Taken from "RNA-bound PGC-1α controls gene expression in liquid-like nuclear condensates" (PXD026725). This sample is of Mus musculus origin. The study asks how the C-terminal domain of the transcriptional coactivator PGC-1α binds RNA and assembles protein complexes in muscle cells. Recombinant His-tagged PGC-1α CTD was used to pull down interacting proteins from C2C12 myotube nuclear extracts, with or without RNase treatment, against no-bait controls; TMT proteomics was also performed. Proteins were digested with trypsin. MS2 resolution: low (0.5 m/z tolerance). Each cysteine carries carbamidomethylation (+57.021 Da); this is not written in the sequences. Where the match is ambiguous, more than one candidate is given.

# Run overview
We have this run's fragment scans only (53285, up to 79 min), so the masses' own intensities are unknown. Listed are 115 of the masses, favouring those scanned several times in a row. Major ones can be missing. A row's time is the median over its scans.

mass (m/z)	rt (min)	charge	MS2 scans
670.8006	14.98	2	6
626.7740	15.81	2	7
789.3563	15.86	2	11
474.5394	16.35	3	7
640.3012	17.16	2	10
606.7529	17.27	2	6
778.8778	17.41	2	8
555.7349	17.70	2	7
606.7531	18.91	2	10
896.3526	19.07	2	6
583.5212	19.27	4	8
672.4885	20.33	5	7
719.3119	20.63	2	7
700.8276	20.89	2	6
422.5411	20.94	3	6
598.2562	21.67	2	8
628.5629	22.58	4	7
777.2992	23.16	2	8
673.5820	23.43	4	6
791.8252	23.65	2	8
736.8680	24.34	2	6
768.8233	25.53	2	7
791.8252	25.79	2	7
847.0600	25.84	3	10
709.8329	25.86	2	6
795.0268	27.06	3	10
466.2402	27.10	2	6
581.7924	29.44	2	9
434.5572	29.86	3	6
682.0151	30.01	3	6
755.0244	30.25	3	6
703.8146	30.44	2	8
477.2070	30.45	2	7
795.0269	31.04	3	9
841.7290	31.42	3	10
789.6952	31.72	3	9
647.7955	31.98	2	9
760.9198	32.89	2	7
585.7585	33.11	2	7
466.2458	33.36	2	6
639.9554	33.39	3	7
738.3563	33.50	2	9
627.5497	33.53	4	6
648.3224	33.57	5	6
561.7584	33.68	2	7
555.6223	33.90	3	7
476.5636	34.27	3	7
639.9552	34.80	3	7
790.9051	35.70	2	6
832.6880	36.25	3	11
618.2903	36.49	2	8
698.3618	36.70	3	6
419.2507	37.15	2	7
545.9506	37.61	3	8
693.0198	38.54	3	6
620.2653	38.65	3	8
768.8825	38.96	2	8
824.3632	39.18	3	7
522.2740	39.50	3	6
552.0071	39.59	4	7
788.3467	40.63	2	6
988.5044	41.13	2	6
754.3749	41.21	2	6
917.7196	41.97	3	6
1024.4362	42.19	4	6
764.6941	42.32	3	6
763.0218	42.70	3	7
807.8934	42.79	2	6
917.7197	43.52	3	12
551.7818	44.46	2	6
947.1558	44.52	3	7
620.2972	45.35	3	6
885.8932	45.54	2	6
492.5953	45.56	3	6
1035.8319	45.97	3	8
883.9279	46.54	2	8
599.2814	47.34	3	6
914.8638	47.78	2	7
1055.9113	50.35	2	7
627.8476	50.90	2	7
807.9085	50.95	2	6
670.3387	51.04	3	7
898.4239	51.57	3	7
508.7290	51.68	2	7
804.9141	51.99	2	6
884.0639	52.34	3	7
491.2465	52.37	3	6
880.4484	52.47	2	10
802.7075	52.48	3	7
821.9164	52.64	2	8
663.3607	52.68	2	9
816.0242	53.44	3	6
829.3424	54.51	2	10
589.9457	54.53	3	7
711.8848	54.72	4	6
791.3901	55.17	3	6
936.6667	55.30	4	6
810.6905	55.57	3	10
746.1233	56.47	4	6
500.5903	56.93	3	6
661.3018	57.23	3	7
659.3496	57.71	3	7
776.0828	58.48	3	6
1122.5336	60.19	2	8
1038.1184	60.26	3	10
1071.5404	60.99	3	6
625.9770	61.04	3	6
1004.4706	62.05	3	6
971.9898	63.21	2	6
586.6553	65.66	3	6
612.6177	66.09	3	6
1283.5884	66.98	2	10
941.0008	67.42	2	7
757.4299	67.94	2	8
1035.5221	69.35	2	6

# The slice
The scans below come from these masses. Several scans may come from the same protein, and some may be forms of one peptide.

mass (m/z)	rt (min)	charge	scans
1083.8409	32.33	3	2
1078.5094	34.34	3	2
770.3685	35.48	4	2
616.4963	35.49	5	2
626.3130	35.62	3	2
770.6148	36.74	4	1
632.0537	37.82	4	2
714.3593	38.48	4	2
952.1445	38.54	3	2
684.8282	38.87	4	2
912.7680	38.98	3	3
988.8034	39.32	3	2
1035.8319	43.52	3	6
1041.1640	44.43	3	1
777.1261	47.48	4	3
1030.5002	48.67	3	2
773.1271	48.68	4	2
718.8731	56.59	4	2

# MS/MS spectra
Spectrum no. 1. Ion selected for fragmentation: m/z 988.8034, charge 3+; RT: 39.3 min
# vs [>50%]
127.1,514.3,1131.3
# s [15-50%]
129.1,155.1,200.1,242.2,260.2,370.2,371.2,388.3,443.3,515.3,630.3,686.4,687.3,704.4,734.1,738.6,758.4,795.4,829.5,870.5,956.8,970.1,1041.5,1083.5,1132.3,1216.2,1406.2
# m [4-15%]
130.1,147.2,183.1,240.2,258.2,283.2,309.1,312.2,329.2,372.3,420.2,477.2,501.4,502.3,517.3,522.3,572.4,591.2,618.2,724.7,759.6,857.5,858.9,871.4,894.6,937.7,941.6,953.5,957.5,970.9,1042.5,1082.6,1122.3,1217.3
Assignment: GPPGPQGLPGQPGTAGEPGRDGNPGSDGQPGR
ID confidence: 90%
Protein: Collagen alpha-1(III) chain (Col3a1, P08121)
Annotated peaks: a2 (127.1); b2 (155.1); b4 (309.1); y3 (329.2); y5 (514.3); y5 iso1 (515.3); b6-NH3 (517.3); b7 (591.2); b8-H2O (686.4); b8 (704.4); y15^2+ (734.1); y9 (870.5); y30^3+ (937.7); y20^2+ (941.6); b21-H2O^2+ (953.5); y31^3+ (970.1); y11 (1041.5); y11 iso1 (1042.5); y23^2+ (1082.6); b12 (1083.5); y24^2+ (1131.3); y26^2+ (1216.2)

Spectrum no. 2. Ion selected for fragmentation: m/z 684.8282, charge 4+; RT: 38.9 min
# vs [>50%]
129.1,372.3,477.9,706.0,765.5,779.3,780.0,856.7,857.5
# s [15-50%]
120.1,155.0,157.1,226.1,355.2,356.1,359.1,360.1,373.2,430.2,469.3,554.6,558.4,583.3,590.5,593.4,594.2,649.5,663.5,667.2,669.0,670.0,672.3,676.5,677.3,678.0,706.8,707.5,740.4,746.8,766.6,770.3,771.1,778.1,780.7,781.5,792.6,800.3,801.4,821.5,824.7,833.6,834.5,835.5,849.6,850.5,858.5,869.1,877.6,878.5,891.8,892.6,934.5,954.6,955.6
Assignment: GGPGERGEHGPPGPAGFPGAPGQNGEPGAK
ID confidence: 99%
Protein: Collagen alpha-1(III) chain (Col3a1, P08121)
Annotated peaks: imm F (120.1); y1-H2O (129.1); y4 (372.3); y4 iso1 (373.2); y10^2+ (477.9); y6 (558.4); y13^2+ (590.5); b13^2+ or b7-H2O (593.4); y7 (672.3); b15^2+ (677.3); b16^2+ (706.0); b8 (740.4); b17^2+ (779.3); y25^3+ (780.7); y8 (800.3); b19^2+ (856.7); b9 (877.6); b10 (934.5); y10 (954.6); y10 iso1 (955.6)

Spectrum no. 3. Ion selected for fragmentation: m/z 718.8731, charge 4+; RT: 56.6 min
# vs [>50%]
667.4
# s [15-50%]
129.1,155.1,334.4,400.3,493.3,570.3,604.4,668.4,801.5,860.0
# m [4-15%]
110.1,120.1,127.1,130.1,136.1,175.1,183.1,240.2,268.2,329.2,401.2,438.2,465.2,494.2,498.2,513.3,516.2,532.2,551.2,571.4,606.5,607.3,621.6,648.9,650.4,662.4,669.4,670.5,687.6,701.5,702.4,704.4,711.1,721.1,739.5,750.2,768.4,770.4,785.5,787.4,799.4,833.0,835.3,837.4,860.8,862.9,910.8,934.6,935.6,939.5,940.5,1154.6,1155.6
Assignment: GPAGPIGPPGPAGQPGDKGEGGSPGLPGIAGPR
ID confidence: 90%
Protein: Collagen alpha-1(III) chain (Col3a1, P08121)
Annotated peaks: a2 (127.1); b2 (155.1); y1 (175.1); y3 (329.2); y7^2+ (334.4); y4 (400.3); b6 (493.3); y5 (513.3); b7-H2O (532.2); y6 (570.3); y6 iso1 (571.4); y7-NH3 (650.4); y7 (667.4); y7 iso1 (668.4); b10 (801.5); y9 (837.4); y19^2+ (860.0); y10 (934.6); y10 iso1 (935.6); b14 (1154.6); b14 iso1 (1155.6)

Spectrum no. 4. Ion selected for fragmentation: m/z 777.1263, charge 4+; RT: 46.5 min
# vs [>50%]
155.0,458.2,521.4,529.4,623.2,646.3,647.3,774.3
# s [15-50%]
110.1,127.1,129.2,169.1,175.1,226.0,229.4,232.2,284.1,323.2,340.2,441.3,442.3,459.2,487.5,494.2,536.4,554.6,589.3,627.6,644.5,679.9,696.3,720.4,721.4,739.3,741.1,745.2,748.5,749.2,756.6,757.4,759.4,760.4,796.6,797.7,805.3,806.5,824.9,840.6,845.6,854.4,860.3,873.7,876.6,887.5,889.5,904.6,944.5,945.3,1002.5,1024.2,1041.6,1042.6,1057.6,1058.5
Assignment: GGAGPPGPEGGKGPAGPPGPPGASGSP[Oxidation]GLQGMPGER
ID confidence: 50%
Other candidates: GGAGPPGPEGGKGPAGPP[Oxidation]GPPGASGSPGLQGMPGER (confidence 15%); GGAGPPGPEGGKGPAGPPGPP[Oxidation]GASGSPGLQGMPGER (confidence 15%)
Protein: Collagen alpha-1(III) chain (Col3a1, P08121)
Annotated peaks (first sequence): y1 (175.1); b5 (340.2); y4 (458.2); y4 iso1 (459.2); b7 (494.2); y10^2+ (529.4); y5 (589.3); y6 (646.3); b19^2+ (748.5); y7 (774.3); b21^2+ (845.6); y8 (887.5); y9 (944.5); b13-NH3 (1002.5); y10 (1057.6); y10 iso1 (1058.5)

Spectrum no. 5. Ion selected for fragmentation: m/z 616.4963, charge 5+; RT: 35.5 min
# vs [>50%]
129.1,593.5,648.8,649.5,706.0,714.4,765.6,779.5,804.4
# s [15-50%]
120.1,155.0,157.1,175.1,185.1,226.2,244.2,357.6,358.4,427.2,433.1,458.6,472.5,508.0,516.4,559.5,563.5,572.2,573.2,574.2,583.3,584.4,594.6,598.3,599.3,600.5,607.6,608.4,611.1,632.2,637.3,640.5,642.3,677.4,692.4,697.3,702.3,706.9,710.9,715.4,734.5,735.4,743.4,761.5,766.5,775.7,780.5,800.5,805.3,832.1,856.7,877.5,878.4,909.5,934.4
Relative to scan 2, the neutral mass is about 342.16 Da heavier. Shared peaks include that scan's b9, b10, b16^2+, b17^2+ and b19^2+. Moved by the same mass, divided by the ion's charge: that scan's y4 to 714.4 (y7 here), y13^2+ to 761.5 (y16^2+ here).
Assignment: GGPGERGEHGPPGPAGFPGAPGQNGEPGAKGER
ID confidence: 99%
Protein: Collagen alpha-1(III) chain (Col3a1, P08121)
Annotated peaks: imm F (120.1); y1-H2O (157.1); y1 (175.1); y10^2+ or y16^3+ (508.0); b11^2+ (516.4); a7 (583.3); b13^2+ (593.5); y6-H2O (599.3); b7 (611.1); y20^3+ (632.2); b16^2+ (706.0); y7 (714.4); y7 iso1 (715.4); y16^2+ (761.5); b17^2+ (779.5); b19^2+ (856.7); b9 (877.5); b10 (934.4)

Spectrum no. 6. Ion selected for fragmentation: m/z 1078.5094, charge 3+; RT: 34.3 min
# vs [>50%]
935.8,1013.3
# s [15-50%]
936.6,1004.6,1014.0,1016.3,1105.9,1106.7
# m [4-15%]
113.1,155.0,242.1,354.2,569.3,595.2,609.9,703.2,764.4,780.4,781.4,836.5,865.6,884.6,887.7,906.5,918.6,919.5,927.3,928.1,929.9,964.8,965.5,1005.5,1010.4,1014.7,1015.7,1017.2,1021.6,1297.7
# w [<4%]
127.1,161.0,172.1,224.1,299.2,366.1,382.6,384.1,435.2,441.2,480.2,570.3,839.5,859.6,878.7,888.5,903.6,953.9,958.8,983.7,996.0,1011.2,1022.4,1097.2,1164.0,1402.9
Assignment: GMPGSPGGPGNDGKPGPPGSQGESGRPGPPGPSGPR
ID confidence: 90%
Protein: Collagen alpha-1(III) chain (Col3a1, P08121)
Annotated peaks: a2 (161.0); y13^2+ (609.9); y8 (764.4); y19^2+ (887.7); y10 (918.6); y10 iso1 (919.5); y31-NH3^3+ or y31-H2O^3+ (929.9); y31^3+ or y20^2+ (935.8); y21^2+ or y32^3+ (964.8); y22^2+ (1013.3); b35-H2O^3+ (1014.7); y24^2+ (1105.9); y31^2+ (1402.9)

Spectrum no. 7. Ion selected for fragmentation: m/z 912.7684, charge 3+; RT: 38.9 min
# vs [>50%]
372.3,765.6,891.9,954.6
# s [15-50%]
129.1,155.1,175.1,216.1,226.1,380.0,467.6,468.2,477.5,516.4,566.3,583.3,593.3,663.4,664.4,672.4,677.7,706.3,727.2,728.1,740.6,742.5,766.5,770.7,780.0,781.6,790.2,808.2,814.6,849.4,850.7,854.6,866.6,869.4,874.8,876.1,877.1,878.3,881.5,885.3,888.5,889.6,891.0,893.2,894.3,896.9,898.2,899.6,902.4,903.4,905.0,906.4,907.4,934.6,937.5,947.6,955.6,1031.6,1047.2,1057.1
Same neutral mass as scan 2, at another charge and at about the same time. Shared peaks include scan 2's b8, b10, b15^2+, b16^2+, y4, y7 and y10.
Assignment: GGPGERGEHGPPGPAGFPGAPGQNGEPGAK
ID confidence: 90%
Protein: Collagen alpha-1(III) chain (Col3a1, P08121)
Annotated peaks: y4 (372.3); b11^2+ (516.4); b7-H2O or b13^2+ (593.3); y7 (672.4); b15^2+ (677.7); b16^2+ (706.3); b8 (740.6); b17-H2O^2+ (770.7); b20^2+ (891.9); y20^2+ (902.4); b10 (934.6); y10-NH3 (937.5); y10 (954.6); y10 iso1 (955.6); b11 (1031.6)

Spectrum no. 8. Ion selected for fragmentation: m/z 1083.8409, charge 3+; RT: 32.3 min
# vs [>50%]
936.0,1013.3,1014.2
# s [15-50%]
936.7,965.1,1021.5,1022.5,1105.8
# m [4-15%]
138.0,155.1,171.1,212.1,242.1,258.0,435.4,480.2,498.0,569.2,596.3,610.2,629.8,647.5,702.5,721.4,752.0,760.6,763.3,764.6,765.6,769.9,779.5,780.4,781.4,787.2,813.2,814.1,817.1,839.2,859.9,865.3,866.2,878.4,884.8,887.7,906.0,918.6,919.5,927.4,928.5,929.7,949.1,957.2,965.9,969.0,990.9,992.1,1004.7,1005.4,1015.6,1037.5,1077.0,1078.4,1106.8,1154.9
Compared with scan 6, this peptide measures about 15.99 Da heavier. Shared peaks include scan 6's y8, y10, y19^2+, y22^2+ and y24^2+.
Assignment: GM[Oxidation]PGSPGGPGNDGKPGPPGSQGESGRPGPPGPSGPR
ID confidence: 85%
Protein: Collagen alpha-1(III) chain (Col3a1, P08121)
Annotated peaks: y8 (764.6); y28^3+ (865.3); y19^2+ (887.7); y10 (918.6); y10 iso1 (919.5); y20-H2O^2+ or y20-NH3^2+ (927.4); y20^2+ (936.0); y22^2+ (1013.3); y23^2+ (1077.0); y24^2+ (1105.8)

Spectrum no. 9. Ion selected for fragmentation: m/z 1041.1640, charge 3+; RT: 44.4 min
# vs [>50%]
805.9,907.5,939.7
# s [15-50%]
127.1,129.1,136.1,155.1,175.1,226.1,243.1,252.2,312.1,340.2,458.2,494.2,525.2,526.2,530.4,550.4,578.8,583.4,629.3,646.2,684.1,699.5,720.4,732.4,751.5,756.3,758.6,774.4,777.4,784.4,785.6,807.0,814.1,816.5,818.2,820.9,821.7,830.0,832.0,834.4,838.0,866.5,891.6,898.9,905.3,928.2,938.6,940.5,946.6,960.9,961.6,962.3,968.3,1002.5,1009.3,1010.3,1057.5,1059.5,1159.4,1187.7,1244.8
Assignment: GGAGPPGPEGGKGPAGPP[Oxidation]GPPGASGSP[Oxidation]GLQGMPGER
ID confidence: 30%
Other candidates: GGAGPPGPEGGKGPAGPPGPP[Oxidation]GASGSP[Oxidation]GLQGMPGER (confidence 10%)
Protein: Collagen alpha-1(III) chain (Col3a1, P08121), if the peptide is right
Annotated peaks (first sequence): y1 (175.1); b4 (243.1); b5 (340.2); y4 (458.2); b7 (494.2); y6 (646.2); b9 (720.4); y7-H2O or b19^2+ (756.3); y7 (774.4); b10 (777.4); y17^2+ (805.9); y18^2+ or b11 (834.4); y31^3+ (928.2); y20^2+ (939.7); b24^2+ (960.9); y21^2+ (968.3); y10 (1057.5); b15 (1187.7)

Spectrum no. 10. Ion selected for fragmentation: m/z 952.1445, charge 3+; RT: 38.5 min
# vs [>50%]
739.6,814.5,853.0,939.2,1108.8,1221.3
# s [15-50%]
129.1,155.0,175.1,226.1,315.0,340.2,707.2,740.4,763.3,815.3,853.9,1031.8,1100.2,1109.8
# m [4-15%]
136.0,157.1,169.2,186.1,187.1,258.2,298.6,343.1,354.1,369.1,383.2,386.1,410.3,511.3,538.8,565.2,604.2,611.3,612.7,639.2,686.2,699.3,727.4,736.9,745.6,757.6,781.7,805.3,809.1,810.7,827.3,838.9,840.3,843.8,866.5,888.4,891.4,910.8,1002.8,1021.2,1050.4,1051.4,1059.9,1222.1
Assignment: GEVGAPGAPGGKGDSGAPGERGPPGTAGIPGAR
ID confidence: 99%
Protein: Collagen alpha-1(III) chain (Col3a1, P08121)
Annotated peaks: y1-H2O (157.1); y1 (175.1); a3 (258.2); b4 (343.1); y4-NH3 (383.2); b6 (511.3); b8 (639.2); b24^3+ (686.2); y24^3+ (707.2); y25^3+ (739.6); y16^2+ (745.6); y26^3+ (763.3); y28^3+ (814.5); y19^2+ (853.0); y20^2+ (910.8); y21^2+ (939.2); y23^2+ (1031.8); y12 (1050.4); y24^2+ (1059.9); y25^2+ (1108.8); y28^2+ (1221.3)

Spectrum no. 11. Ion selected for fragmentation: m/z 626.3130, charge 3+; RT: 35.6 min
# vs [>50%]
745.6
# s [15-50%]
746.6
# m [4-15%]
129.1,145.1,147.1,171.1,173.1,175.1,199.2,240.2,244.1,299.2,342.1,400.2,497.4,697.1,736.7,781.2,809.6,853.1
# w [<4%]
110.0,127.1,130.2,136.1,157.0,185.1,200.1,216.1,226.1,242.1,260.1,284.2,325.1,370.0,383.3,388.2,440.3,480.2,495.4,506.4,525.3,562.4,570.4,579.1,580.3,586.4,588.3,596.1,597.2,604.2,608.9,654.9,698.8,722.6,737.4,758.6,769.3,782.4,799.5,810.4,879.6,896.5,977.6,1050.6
Compared with scan 10, this peptide measures about 977.49 Da lighter. The peaks in common include scan 10's y1, y12, y16^2+ and y19^2+.
Assignment: GDSGAPGERGPPGTAGIPGAR
ID confidence: 99%
Protein: Collagen alpha-1(III) chain (Col3a1, P08121)
Annotated peaks: a2 (145.1); b2 (173.1); y1 (175.1); b3-H2O (242.1); b3 (260.1); b5 (388.2); y4 (400.2); y6 (570.4); y15^2+ (697.1); y16-H2O^2+ or y16-NH3^2+ (736.7); y16^2+ (745.6); y9 (799.5); y18^2+ (809.6); y19^2+ (853.1); y10 (896.5); y12 (1050.6)

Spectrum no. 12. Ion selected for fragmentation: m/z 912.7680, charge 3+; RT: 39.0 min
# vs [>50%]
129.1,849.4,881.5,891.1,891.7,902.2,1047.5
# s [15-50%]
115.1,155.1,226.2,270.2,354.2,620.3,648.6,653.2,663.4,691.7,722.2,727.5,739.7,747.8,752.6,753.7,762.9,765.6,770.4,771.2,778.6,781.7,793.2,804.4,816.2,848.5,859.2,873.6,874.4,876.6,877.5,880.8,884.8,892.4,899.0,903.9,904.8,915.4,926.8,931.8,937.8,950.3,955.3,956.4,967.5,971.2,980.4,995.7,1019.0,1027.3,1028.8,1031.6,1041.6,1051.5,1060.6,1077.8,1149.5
Assignment: GGPGERGEHGPPGPAGFPGAPGQNGEPGAK
ID confidence: 60%
Protein: Collagen alpha-1(III) chain (Col3a1, P08121), if the peptide is right
Annotated peaks: b2 (115.1); y1-H2O (129.1); y4-H2O (354.2); y20^2+ (902.2); b21-H2O^2+ or b21-NH3^2+ (931.8); b11 (1031.6)

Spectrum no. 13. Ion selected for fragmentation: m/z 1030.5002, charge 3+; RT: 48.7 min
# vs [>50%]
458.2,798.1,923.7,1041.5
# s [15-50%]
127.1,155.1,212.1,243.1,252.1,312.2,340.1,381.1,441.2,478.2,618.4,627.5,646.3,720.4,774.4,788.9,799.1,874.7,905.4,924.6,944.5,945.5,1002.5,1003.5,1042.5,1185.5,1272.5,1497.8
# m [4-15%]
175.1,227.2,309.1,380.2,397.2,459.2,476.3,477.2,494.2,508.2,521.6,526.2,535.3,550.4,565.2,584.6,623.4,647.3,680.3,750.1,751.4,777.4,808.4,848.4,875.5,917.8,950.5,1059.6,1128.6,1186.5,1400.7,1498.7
Assignment: GGAGPPGPEGGKGPAGPPGPPGASGSPGLQGMPGER
ID confidence: 99%
Protein: Collagen alpha-1(III) chain (Col3a1, P08121)
Annotated peaks: y1 (175.1); b4 (243.1); a5 (312.2); b5 (340.1); y4-NH3 (441.2); y4 (458.2); y4 iso1 (459.2); b7-H2O (476.3); b7 (494.2); y6 (646.3); y7 (774.4); b10 (777.4); y17^2+ (798.1); y31^3+ (917.8); y20^2+ (923.7); y9 (944.5); b13-NH3 (1002.5); b13-NH3 iso1 (1003.5); y10 (1041.5); y10 iso1 (1042.5); y11 or y25^2+ (1128.6); y12 (1185.5); y12 iso1 (1186.5); y13 (1272.5); y15 (1400.7); y16 (1497.8); y16 iso1 (1498.7)

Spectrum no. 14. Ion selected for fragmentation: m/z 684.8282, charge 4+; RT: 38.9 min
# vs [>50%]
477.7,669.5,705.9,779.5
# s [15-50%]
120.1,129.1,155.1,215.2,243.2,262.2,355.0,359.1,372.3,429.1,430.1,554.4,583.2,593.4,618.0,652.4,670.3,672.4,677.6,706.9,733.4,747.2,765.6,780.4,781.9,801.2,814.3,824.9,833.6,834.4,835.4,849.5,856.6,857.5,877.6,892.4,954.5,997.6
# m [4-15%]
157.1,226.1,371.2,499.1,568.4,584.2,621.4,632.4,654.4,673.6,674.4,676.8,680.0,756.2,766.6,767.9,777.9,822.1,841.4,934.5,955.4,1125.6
Same precursor as scan 2 and at about the same time. The peaks in common include that scan's b15^2+, b16^2+, b17^2+, b19^2+, y4, y7, y10 and y10^2+.
Assignment: GGPGERGEHGPPGPAGFPGAPGQNGEPGAK
ID confidence: 90%
Protein: Collagen alpha-1(III) chain (Col3a1, P08121)
Annotated peaks: imm F (120.1); y1-H2O (129.1); y4 (372.3); y10^2+ (477.7); b6 (554.4); b13^2+ or b7-H2O (593.4); y7-H2O (654.4); y7 (672.4); b15^2+ (677.6); b16^2+ (705.9); b17^2+ (779.5); a9 (849.5); b19^2+ (856.6); y9 (857.5); b10 (934.5); y10 (954.5); y10 iso1 (955.4)

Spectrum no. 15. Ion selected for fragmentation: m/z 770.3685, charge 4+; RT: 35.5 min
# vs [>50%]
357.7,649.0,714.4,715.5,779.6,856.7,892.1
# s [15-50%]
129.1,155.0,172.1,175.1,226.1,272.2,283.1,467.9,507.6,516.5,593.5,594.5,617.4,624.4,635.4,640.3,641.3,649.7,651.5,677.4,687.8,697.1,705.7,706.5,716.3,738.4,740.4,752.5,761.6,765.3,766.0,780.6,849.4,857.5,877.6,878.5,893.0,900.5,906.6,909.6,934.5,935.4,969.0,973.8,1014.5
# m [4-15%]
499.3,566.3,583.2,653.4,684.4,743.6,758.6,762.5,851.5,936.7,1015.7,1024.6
The same neutral mass as scan 5, in a different charge state and at about the same time. Shared peaks include scan 5's b11^2+, b13^2+, b16^2+, b17^2+, b19^2+, y1, y7 and y16^2+.
Assignment: GGPGERGEHGPPGPAGFPGAPGQNGEPGAKGER
ID confidence: 99%
Protein: Collagen alpha-1(III) chain (Col3a1, P08121)
Annotated peaks: y1 (175.1); y7^2+ (357.7); b10^2+ (467.9); b11^2+ (516.5); b13^2+ (593.5); y6 (617.4); y13^2+ (649.0); y14^2+ (684.4); b16^2+ (705.7); y7 (714.4); b8 (740.4); y16-H2O^2+ (752.5); y16^2+ (761.6); precursor-H2O^4+ (766.0); b17^2+ (779.6); a9 (849.4); b19^2+ (856.7); b9 (877.6); b20^2+ (892.1); y9 (900.5); b10 (934.5); b10 iso1 (935.4); b22^2+ or b32^3+ (969.0); y10 (1014.5)

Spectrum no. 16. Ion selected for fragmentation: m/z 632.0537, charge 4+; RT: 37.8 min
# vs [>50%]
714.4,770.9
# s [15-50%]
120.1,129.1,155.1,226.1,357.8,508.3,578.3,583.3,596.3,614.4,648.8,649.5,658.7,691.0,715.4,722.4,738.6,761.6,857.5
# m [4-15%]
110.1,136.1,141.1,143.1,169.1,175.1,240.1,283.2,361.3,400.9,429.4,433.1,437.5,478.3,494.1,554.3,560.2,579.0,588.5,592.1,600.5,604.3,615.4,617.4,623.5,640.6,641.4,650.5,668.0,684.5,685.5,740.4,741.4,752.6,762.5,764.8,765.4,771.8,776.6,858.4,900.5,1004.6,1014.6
Against scan 15, this peptide measures about 553.26 Da lighter. Recurring here: that scan's y6, y7, y7^2+, y9, y10, y13^2+, y14^2+ and y16^2+. Moved by the same mass, divided by the ion's charge: that scan's b16^2+ to 429.4 (b10^2+ here).
Assignment: GEHGPPGPAGFPGAPGQNGEPGAKGER
ID confidence: 99%
Protein: Collagen alpha-1(III) chain (Col3a1, P08121)
Annotated peaks: imm H (110.1); imm F (120.1); b2-H2O (169.1); y1 (175.1); y7^2+ (357.8); y3 (361.3); b9^2+ (400.9); b10^2+ (429.4); b5 (478.3); y5 (560.2); y6 (617.4); y13^2+ (648.8); y14^2+ (684.5); y7 (714.4); y7 iso1 (715.4); y16^2+ (761.6); b10 (857.5); b10 iso1 (858.4); y9 (900.5); b11 (1004.6); y10 (1014.6)

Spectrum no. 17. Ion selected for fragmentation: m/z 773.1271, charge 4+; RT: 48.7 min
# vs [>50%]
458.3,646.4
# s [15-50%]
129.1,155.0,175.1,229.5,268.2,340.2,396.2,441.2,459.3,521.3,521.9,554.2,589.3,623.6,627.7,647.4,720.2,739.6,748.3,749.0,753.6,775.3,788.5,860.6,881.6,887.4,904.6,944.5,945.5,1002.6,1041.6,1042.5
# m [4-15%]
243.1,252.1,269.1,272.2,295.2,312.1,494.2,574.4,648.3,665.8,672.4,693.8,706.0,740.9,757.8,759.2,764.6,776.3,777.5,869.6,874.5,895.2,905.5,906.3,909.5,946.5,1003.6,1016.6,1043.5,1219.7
The same neutral mass as scan 13, in a different charge state and at about the same time. Shared peaks include scan 13's b4, b5, b7, y1, y4, y6, y9 and y10.
Assignment: GGAGPPGPEGGKGPAGPPGPPGASGSPGLQGMPGER
ID confidence: 90%
Protein: Collagen alpha-1(III) chain (Col3a1, P08121)
Annotated peaks: y1 (175.1); b4 (243.1); y5^2+ (295.2); a5 (312.1); b5 (340.2); y4-NH3 (441.2); y4 (458.3); y4 iso1 (459.3); b7 (494.2); y10^2+ (521.3); y5 (589.3); y6 (646.4); y6 iso1 (647.4); y14^2+ (672.4); b19^2+ (748.3); y8 (887.4); b23^2+ (909.5); y9 (944.5); y10 (1041.6); y10 iso1 (1042.5)

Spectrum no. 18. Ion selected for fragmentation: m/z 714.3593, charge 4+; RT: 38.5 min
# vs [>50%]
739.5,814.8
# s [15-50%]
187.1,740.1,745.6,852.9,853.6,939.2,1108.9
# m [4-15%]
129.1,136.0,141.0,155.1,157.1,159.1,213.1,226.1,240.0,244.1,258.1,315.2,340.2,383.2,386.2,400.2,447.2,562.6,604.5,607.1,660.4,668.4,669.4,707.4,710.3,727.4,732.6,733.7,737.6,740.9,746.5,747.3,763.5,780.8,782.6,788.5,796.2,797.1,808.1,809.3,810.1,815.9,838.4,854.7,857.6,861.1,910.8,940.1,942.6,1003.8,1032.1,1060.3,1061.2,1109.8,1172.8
The same neutral mass as scan 10, in a different charge state and at about the same time. The peaks in common include that scan's y16^2+, y19^2+, y20^2+, y21^2+, y24^2+, y25^2+, y25^3+ and y28^3+.
Assignment: GEVGAPGAPGGKGDSGAPGERGPPGTAGIPGAR
ID confidence: 98%
Protein: Collagen alpha-1(III) chain (Col3a1, P08121)
Annotated peaks: y1-H2O (157.1); a2 (159.1); b2 (187.1); a3 (258.1); a4 (315.2); y4-NH3 (383.2); a5 (386.2); y4 (400.2); y14^2+ (668.4); y25^3+ (739.5); y16^2+ (745.6); y17^2+ (780.8); y18^2+ (809.3); y28^3+ (814.8); y19^2+ (852.9); y20^2+ (910.8); y21^2+ (939.2); y24^2+ (1060.3); y25^2+ (1108.9); y27^2+ (1172.8)

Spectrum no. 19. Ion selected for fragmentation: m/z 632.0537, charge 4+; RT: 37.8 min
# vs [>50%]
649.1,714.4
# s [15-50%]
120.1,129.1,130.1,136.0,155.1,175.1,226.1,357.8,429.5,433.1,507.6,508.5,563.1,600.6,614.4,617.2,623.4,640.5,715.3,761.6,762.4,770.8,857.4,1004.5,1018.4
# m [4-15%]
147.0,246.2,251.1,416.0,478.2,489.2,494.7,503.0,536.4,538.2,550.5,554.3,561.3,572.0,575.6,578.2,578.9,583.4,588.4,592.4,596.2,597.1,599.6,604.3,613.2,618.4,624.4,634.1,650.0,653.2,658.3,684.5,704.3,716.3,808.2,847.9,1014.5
Same precursor as scan 16 and at about the same time. Recurring here: scan 16's y1, y6, y7, y7^2+, y10, y13^2+, y14^2+ and y16^2+.
Assignment: GEHGPPGPAGFPGAPGQNGEPGAKGER
ID confidence: 99%
Protein: Collagen alpha-1(III) chain (Col3a1, P08121)
Annotated peaks: imm F (120.1); y1 (175.1); y7^2+ (357.8); b5 (478.2); y4 (489.2); a7 (604.3); y6 (617.2); y6 iso1 (618.4); y13^2+ (649.1); y14^2+ (684.5); y7 (714.4); y16^2+ (761.6); b10 (857.4); b11 (1004.5); y10 (1014.5)

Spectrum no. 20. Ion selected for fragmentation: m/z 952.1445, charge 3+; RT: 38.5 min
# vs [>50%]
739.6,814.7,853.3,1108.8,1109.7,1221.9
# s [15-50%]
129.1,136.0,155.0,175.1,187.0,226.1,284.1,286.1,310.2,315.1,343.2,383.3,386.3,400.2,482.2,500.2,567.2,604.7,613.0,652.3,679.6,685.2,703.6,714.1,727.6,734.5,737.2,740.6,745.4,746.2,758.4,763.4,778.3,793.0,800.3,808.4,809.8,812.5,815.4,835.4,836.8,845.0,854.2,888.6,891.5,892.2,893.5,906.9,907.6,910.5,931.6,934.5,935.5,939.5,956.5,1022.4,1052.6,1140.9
Same precursor as scan 10 and at about the same time. Recurring here: scan 10's y1, y16^2+, y19^2+, y20^2+, y25^2+, y25^3+, y26^3+ and y28^3+.
Assignment: GEVGAPGAPGGKGDSGAPGERGPPGTAGIPGAR
ID confidence: 90%
Protein: Collagen alpha-1(III) chain (Col3a1, P08121)
Annotated peaks: y1 (175.1); b2 (187.0); b4 (343.2); y4-NH3 (383.3); y4 (400.2); y25^3+ (739.6); y16^2+ (745.4); y26^3+ (763.4); y18^2+ (809.8); y28^3+ (814.7); y19^2+ (853.3); y20^2+ (910.5); b22^2+ (931.6); y25^2+ (1108.8)

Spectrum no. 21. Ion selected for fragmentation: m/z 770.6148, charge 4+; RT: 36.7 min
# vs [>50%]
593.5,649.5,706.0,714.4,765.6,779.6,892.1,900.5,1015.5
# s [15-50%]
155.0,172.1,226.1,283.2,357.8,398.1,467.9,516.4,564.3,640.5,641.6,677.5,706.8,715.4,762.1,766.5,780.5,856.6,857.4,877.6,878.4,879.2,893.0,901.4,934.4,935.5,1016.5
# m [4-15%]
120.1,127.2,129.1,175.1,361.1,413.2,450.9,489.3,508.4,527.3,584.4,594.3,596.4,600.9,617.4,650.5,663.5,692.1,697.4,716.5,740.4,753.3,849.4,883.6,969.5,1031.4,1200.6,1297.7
Relative to scan 5, this peptide measures about 0.98 Da heavier. Shared peaks include that scan's b10, b11^2+, b13^2+, b16^2+, b17^2+, b19^2+, y1 and y7.
Assignment: GGPGERGEHGPPGPAGFPGAPGQN[Deamidated]GEPGAKGER
ID confidence: 98%
Protein: Collagen alpha-1(III) chain (Col3a1, P08121)
Annotated peaks: imm F (120.1); y1 (175.1); y7^2+ (357.8); y3 (361.1); b5 (398.1); y9^2+ (450.9); b10^2+ (467.9); y4 (489.3); y10^2+ or y16^3+ (508.4); b11^2+ (516.4); b13^2+ (593.5); y12^2+ (600.9); y6 (617.4); y13^2+ (649.5); b15^2+ (677.5); b16^2+ (706.0); y7 (714.4); y7 iso1 (715.4); b8 (740.4); y16^2+ (762.1); b17^2+ (779.6); a9 (849.4); b19^2+ (856.6); b9 (877.6); b20^2+ (892.1); y9 (900.5); y9 iso1 (901.4); b10 (934.4); b10 iso1 (935.5); y10 (1015.5); y10 iso1 (1016.5); b11 (1031.4); y12 (1200.6); y13 (1297.7)

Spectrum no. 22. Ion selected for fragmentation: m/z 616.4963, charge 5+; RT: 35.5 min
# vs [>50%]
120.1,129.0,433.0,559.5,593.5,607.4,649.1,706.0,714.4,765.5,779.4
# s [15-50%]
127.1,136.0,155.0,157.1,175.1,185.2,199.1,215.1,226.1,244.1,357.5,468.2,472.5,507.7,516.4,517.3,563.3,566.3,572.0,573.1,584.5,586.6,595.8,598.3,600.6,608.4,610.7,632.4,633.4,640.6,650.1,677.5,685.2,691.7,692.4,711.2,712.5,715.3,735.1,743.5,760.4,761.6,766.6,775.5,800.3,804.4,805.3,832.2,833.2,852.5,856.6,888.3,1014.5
The same precursor as scan 5 and at about the same time. The peaks in common include scan 5's b13^2+, b16^2+, b17^2+, b19^2+, y1, y7, y16^2+ and y20^3+.
Assignment: GGPGERGEHGPPGPAGFPGAPGQNGEPGAKGER
ID confidence: 90%
Protein: Collagen alpha-1(III) chain (Col3a1, P08121)
Annotated peaks: imm F (120.1); y1-H2O (157.1); y1 (175.1); b11^2+ (516.4); y11^2+ (572.0); b13^2+ (593.5); y20^3+ (632.4); b15^2+ or y22-H2O^3+ (677.5); b16^2+ (706.0); y7 (714.4); y7 iso1 (715.3); y24^3+ (735.1); y16^2+ (761.6); b17^2+ (779.4); b19^2+ (856.6); y10 (1014.5)

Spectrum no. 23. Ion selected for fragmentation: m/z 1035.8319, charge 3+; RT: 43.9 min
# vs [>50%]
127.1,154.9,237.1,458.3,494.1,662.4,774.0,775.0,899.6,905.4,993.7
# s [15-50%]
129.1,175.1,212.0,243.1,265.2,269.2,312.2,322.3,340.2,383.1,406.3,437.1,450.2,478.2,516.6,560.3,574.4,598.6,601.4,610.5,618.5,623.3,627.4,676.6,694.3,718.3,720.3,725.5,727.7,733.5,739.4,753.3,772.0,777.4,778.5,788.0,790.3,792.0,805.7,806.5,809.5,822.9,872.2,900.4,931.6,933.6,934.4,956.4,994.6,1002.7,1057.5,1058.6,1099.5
Compared with scan 17, this peptide measures about 15.99 Da heavier. Shared peaks include that scan's b4, b5, y1 and y4. Moved by the same mass: that scan's y6 to 662.4, y10 to 1057.5.
Assignment: GGAGPPGPEGGKGPAGPPGPPGASGSPGLQGM[Oxidation]PGER
ID confidence: 90%
Protein: Collagen alpha-1(III) chain (Col3a1, P08121)
Annotated peaks: y1 (175.1); b4 (243.1); b5 (340.2); b6 (437.1); y4 (458.3); y12^2+ (601.4); y6 (662.4); b9 (720.3); b19-H2O^2+ (739.4); b10 (777.4); b10 iso1 (778.5); y7 (790.3); y20^2+ (931.6); y10 (1057.5); y10 iso1 (1058.6); b14-NH3 (1099.5)

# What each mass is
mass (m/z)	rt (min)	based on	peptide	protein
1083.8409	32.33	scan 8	GM[Oxidation]PGSPGGPGNDGKPGPPGSQGESGRPGPPGPSGPR	Col3a1
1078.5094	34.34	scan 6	GMPGSPGGPGNDGKPGPPGSQGESGRPGPPGPSGPR	Col3a1
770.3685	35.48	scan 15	GGPGERGEHGPPGPAGFPGAPGQNGEPGAKGER	Col3a1
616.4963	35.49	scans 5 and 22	GGPGERGEHGPPGPAGFPGAPGQNGEPGAKGER	Col3a1
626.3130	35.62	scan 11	GDSGAPGERGPPGTAGIPGAR	Col3a1
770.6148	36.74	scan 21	GGPGERGEHGPPGPAGFPGAPGQN[Deamidated]GEPGAKGER	Col3a1
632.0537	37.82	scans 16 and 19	GEHGPPGPAGFPGAPGQNGEPGAKGER	Col3a1
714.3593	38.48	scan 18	GEVGAPGAPGGKGDSGAPGERGPPGTAGIPGAR	Col3a1
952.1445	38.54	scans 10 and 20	GEVGAPGAPGGKGDSGAPGERGPPGTAGIPGAR	Col3a1
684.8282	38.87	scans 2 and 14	GGPGERGEHGPPGPAGFPGAPGQNGEPGAK	Col3a1
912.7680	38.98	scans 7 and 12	GGPGERGEHGPPGPAGFPGAPGQNGEPGAK	Col3a1
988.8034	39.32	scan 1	GPPGPQGLPGQPGTAGEPGRDGNPGSDGQPGR	Col3a1
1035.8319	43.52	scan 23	GGAGPPGPEGGKGPAGPPGPPGASGSPGLQGM[Oxidation]PGER	Col3a1
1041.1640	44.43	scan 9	GGAGPPGPEGGKGPAGPP[Oxidation]GPPGASGSP[Oxidation]GLQGMPGER (only a guess)	Col3a1, if the peptide is right
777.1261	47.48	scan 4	GGAGPPGPEGGKGPAGPPGPPGASGSP[Oxidation]GLQGMPGER (site uncertain)	Col3a1
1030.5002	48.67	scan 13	GGAGPPGPEGGKGPAGPPGPPGASGSPGLQGMPGER	Col3a1
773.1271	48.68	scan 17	GGAGPPGPEGGKGPAGPPGPPGASGSPGLQGMPGER	Col3a1
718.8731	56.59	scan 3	GPAGPIGPPGPAGQPGDKGEGGSPGLPGIAGPR	Col3a1

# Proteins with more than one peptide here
- Scans 1, 2, 3, 4, 5, 6, 7, 8, 10, 11, 13, 14, 15, 16, 17, 18, 19, 20, 21, 22 and 23: 9 peptides of Collagen alpha-1(III) chain (Col3a1, P08121). These scans cover residues 536-571, 662-730, 761-826 and 992-1023 of its 1464 residues. Scans 9 and 12 may belong here too.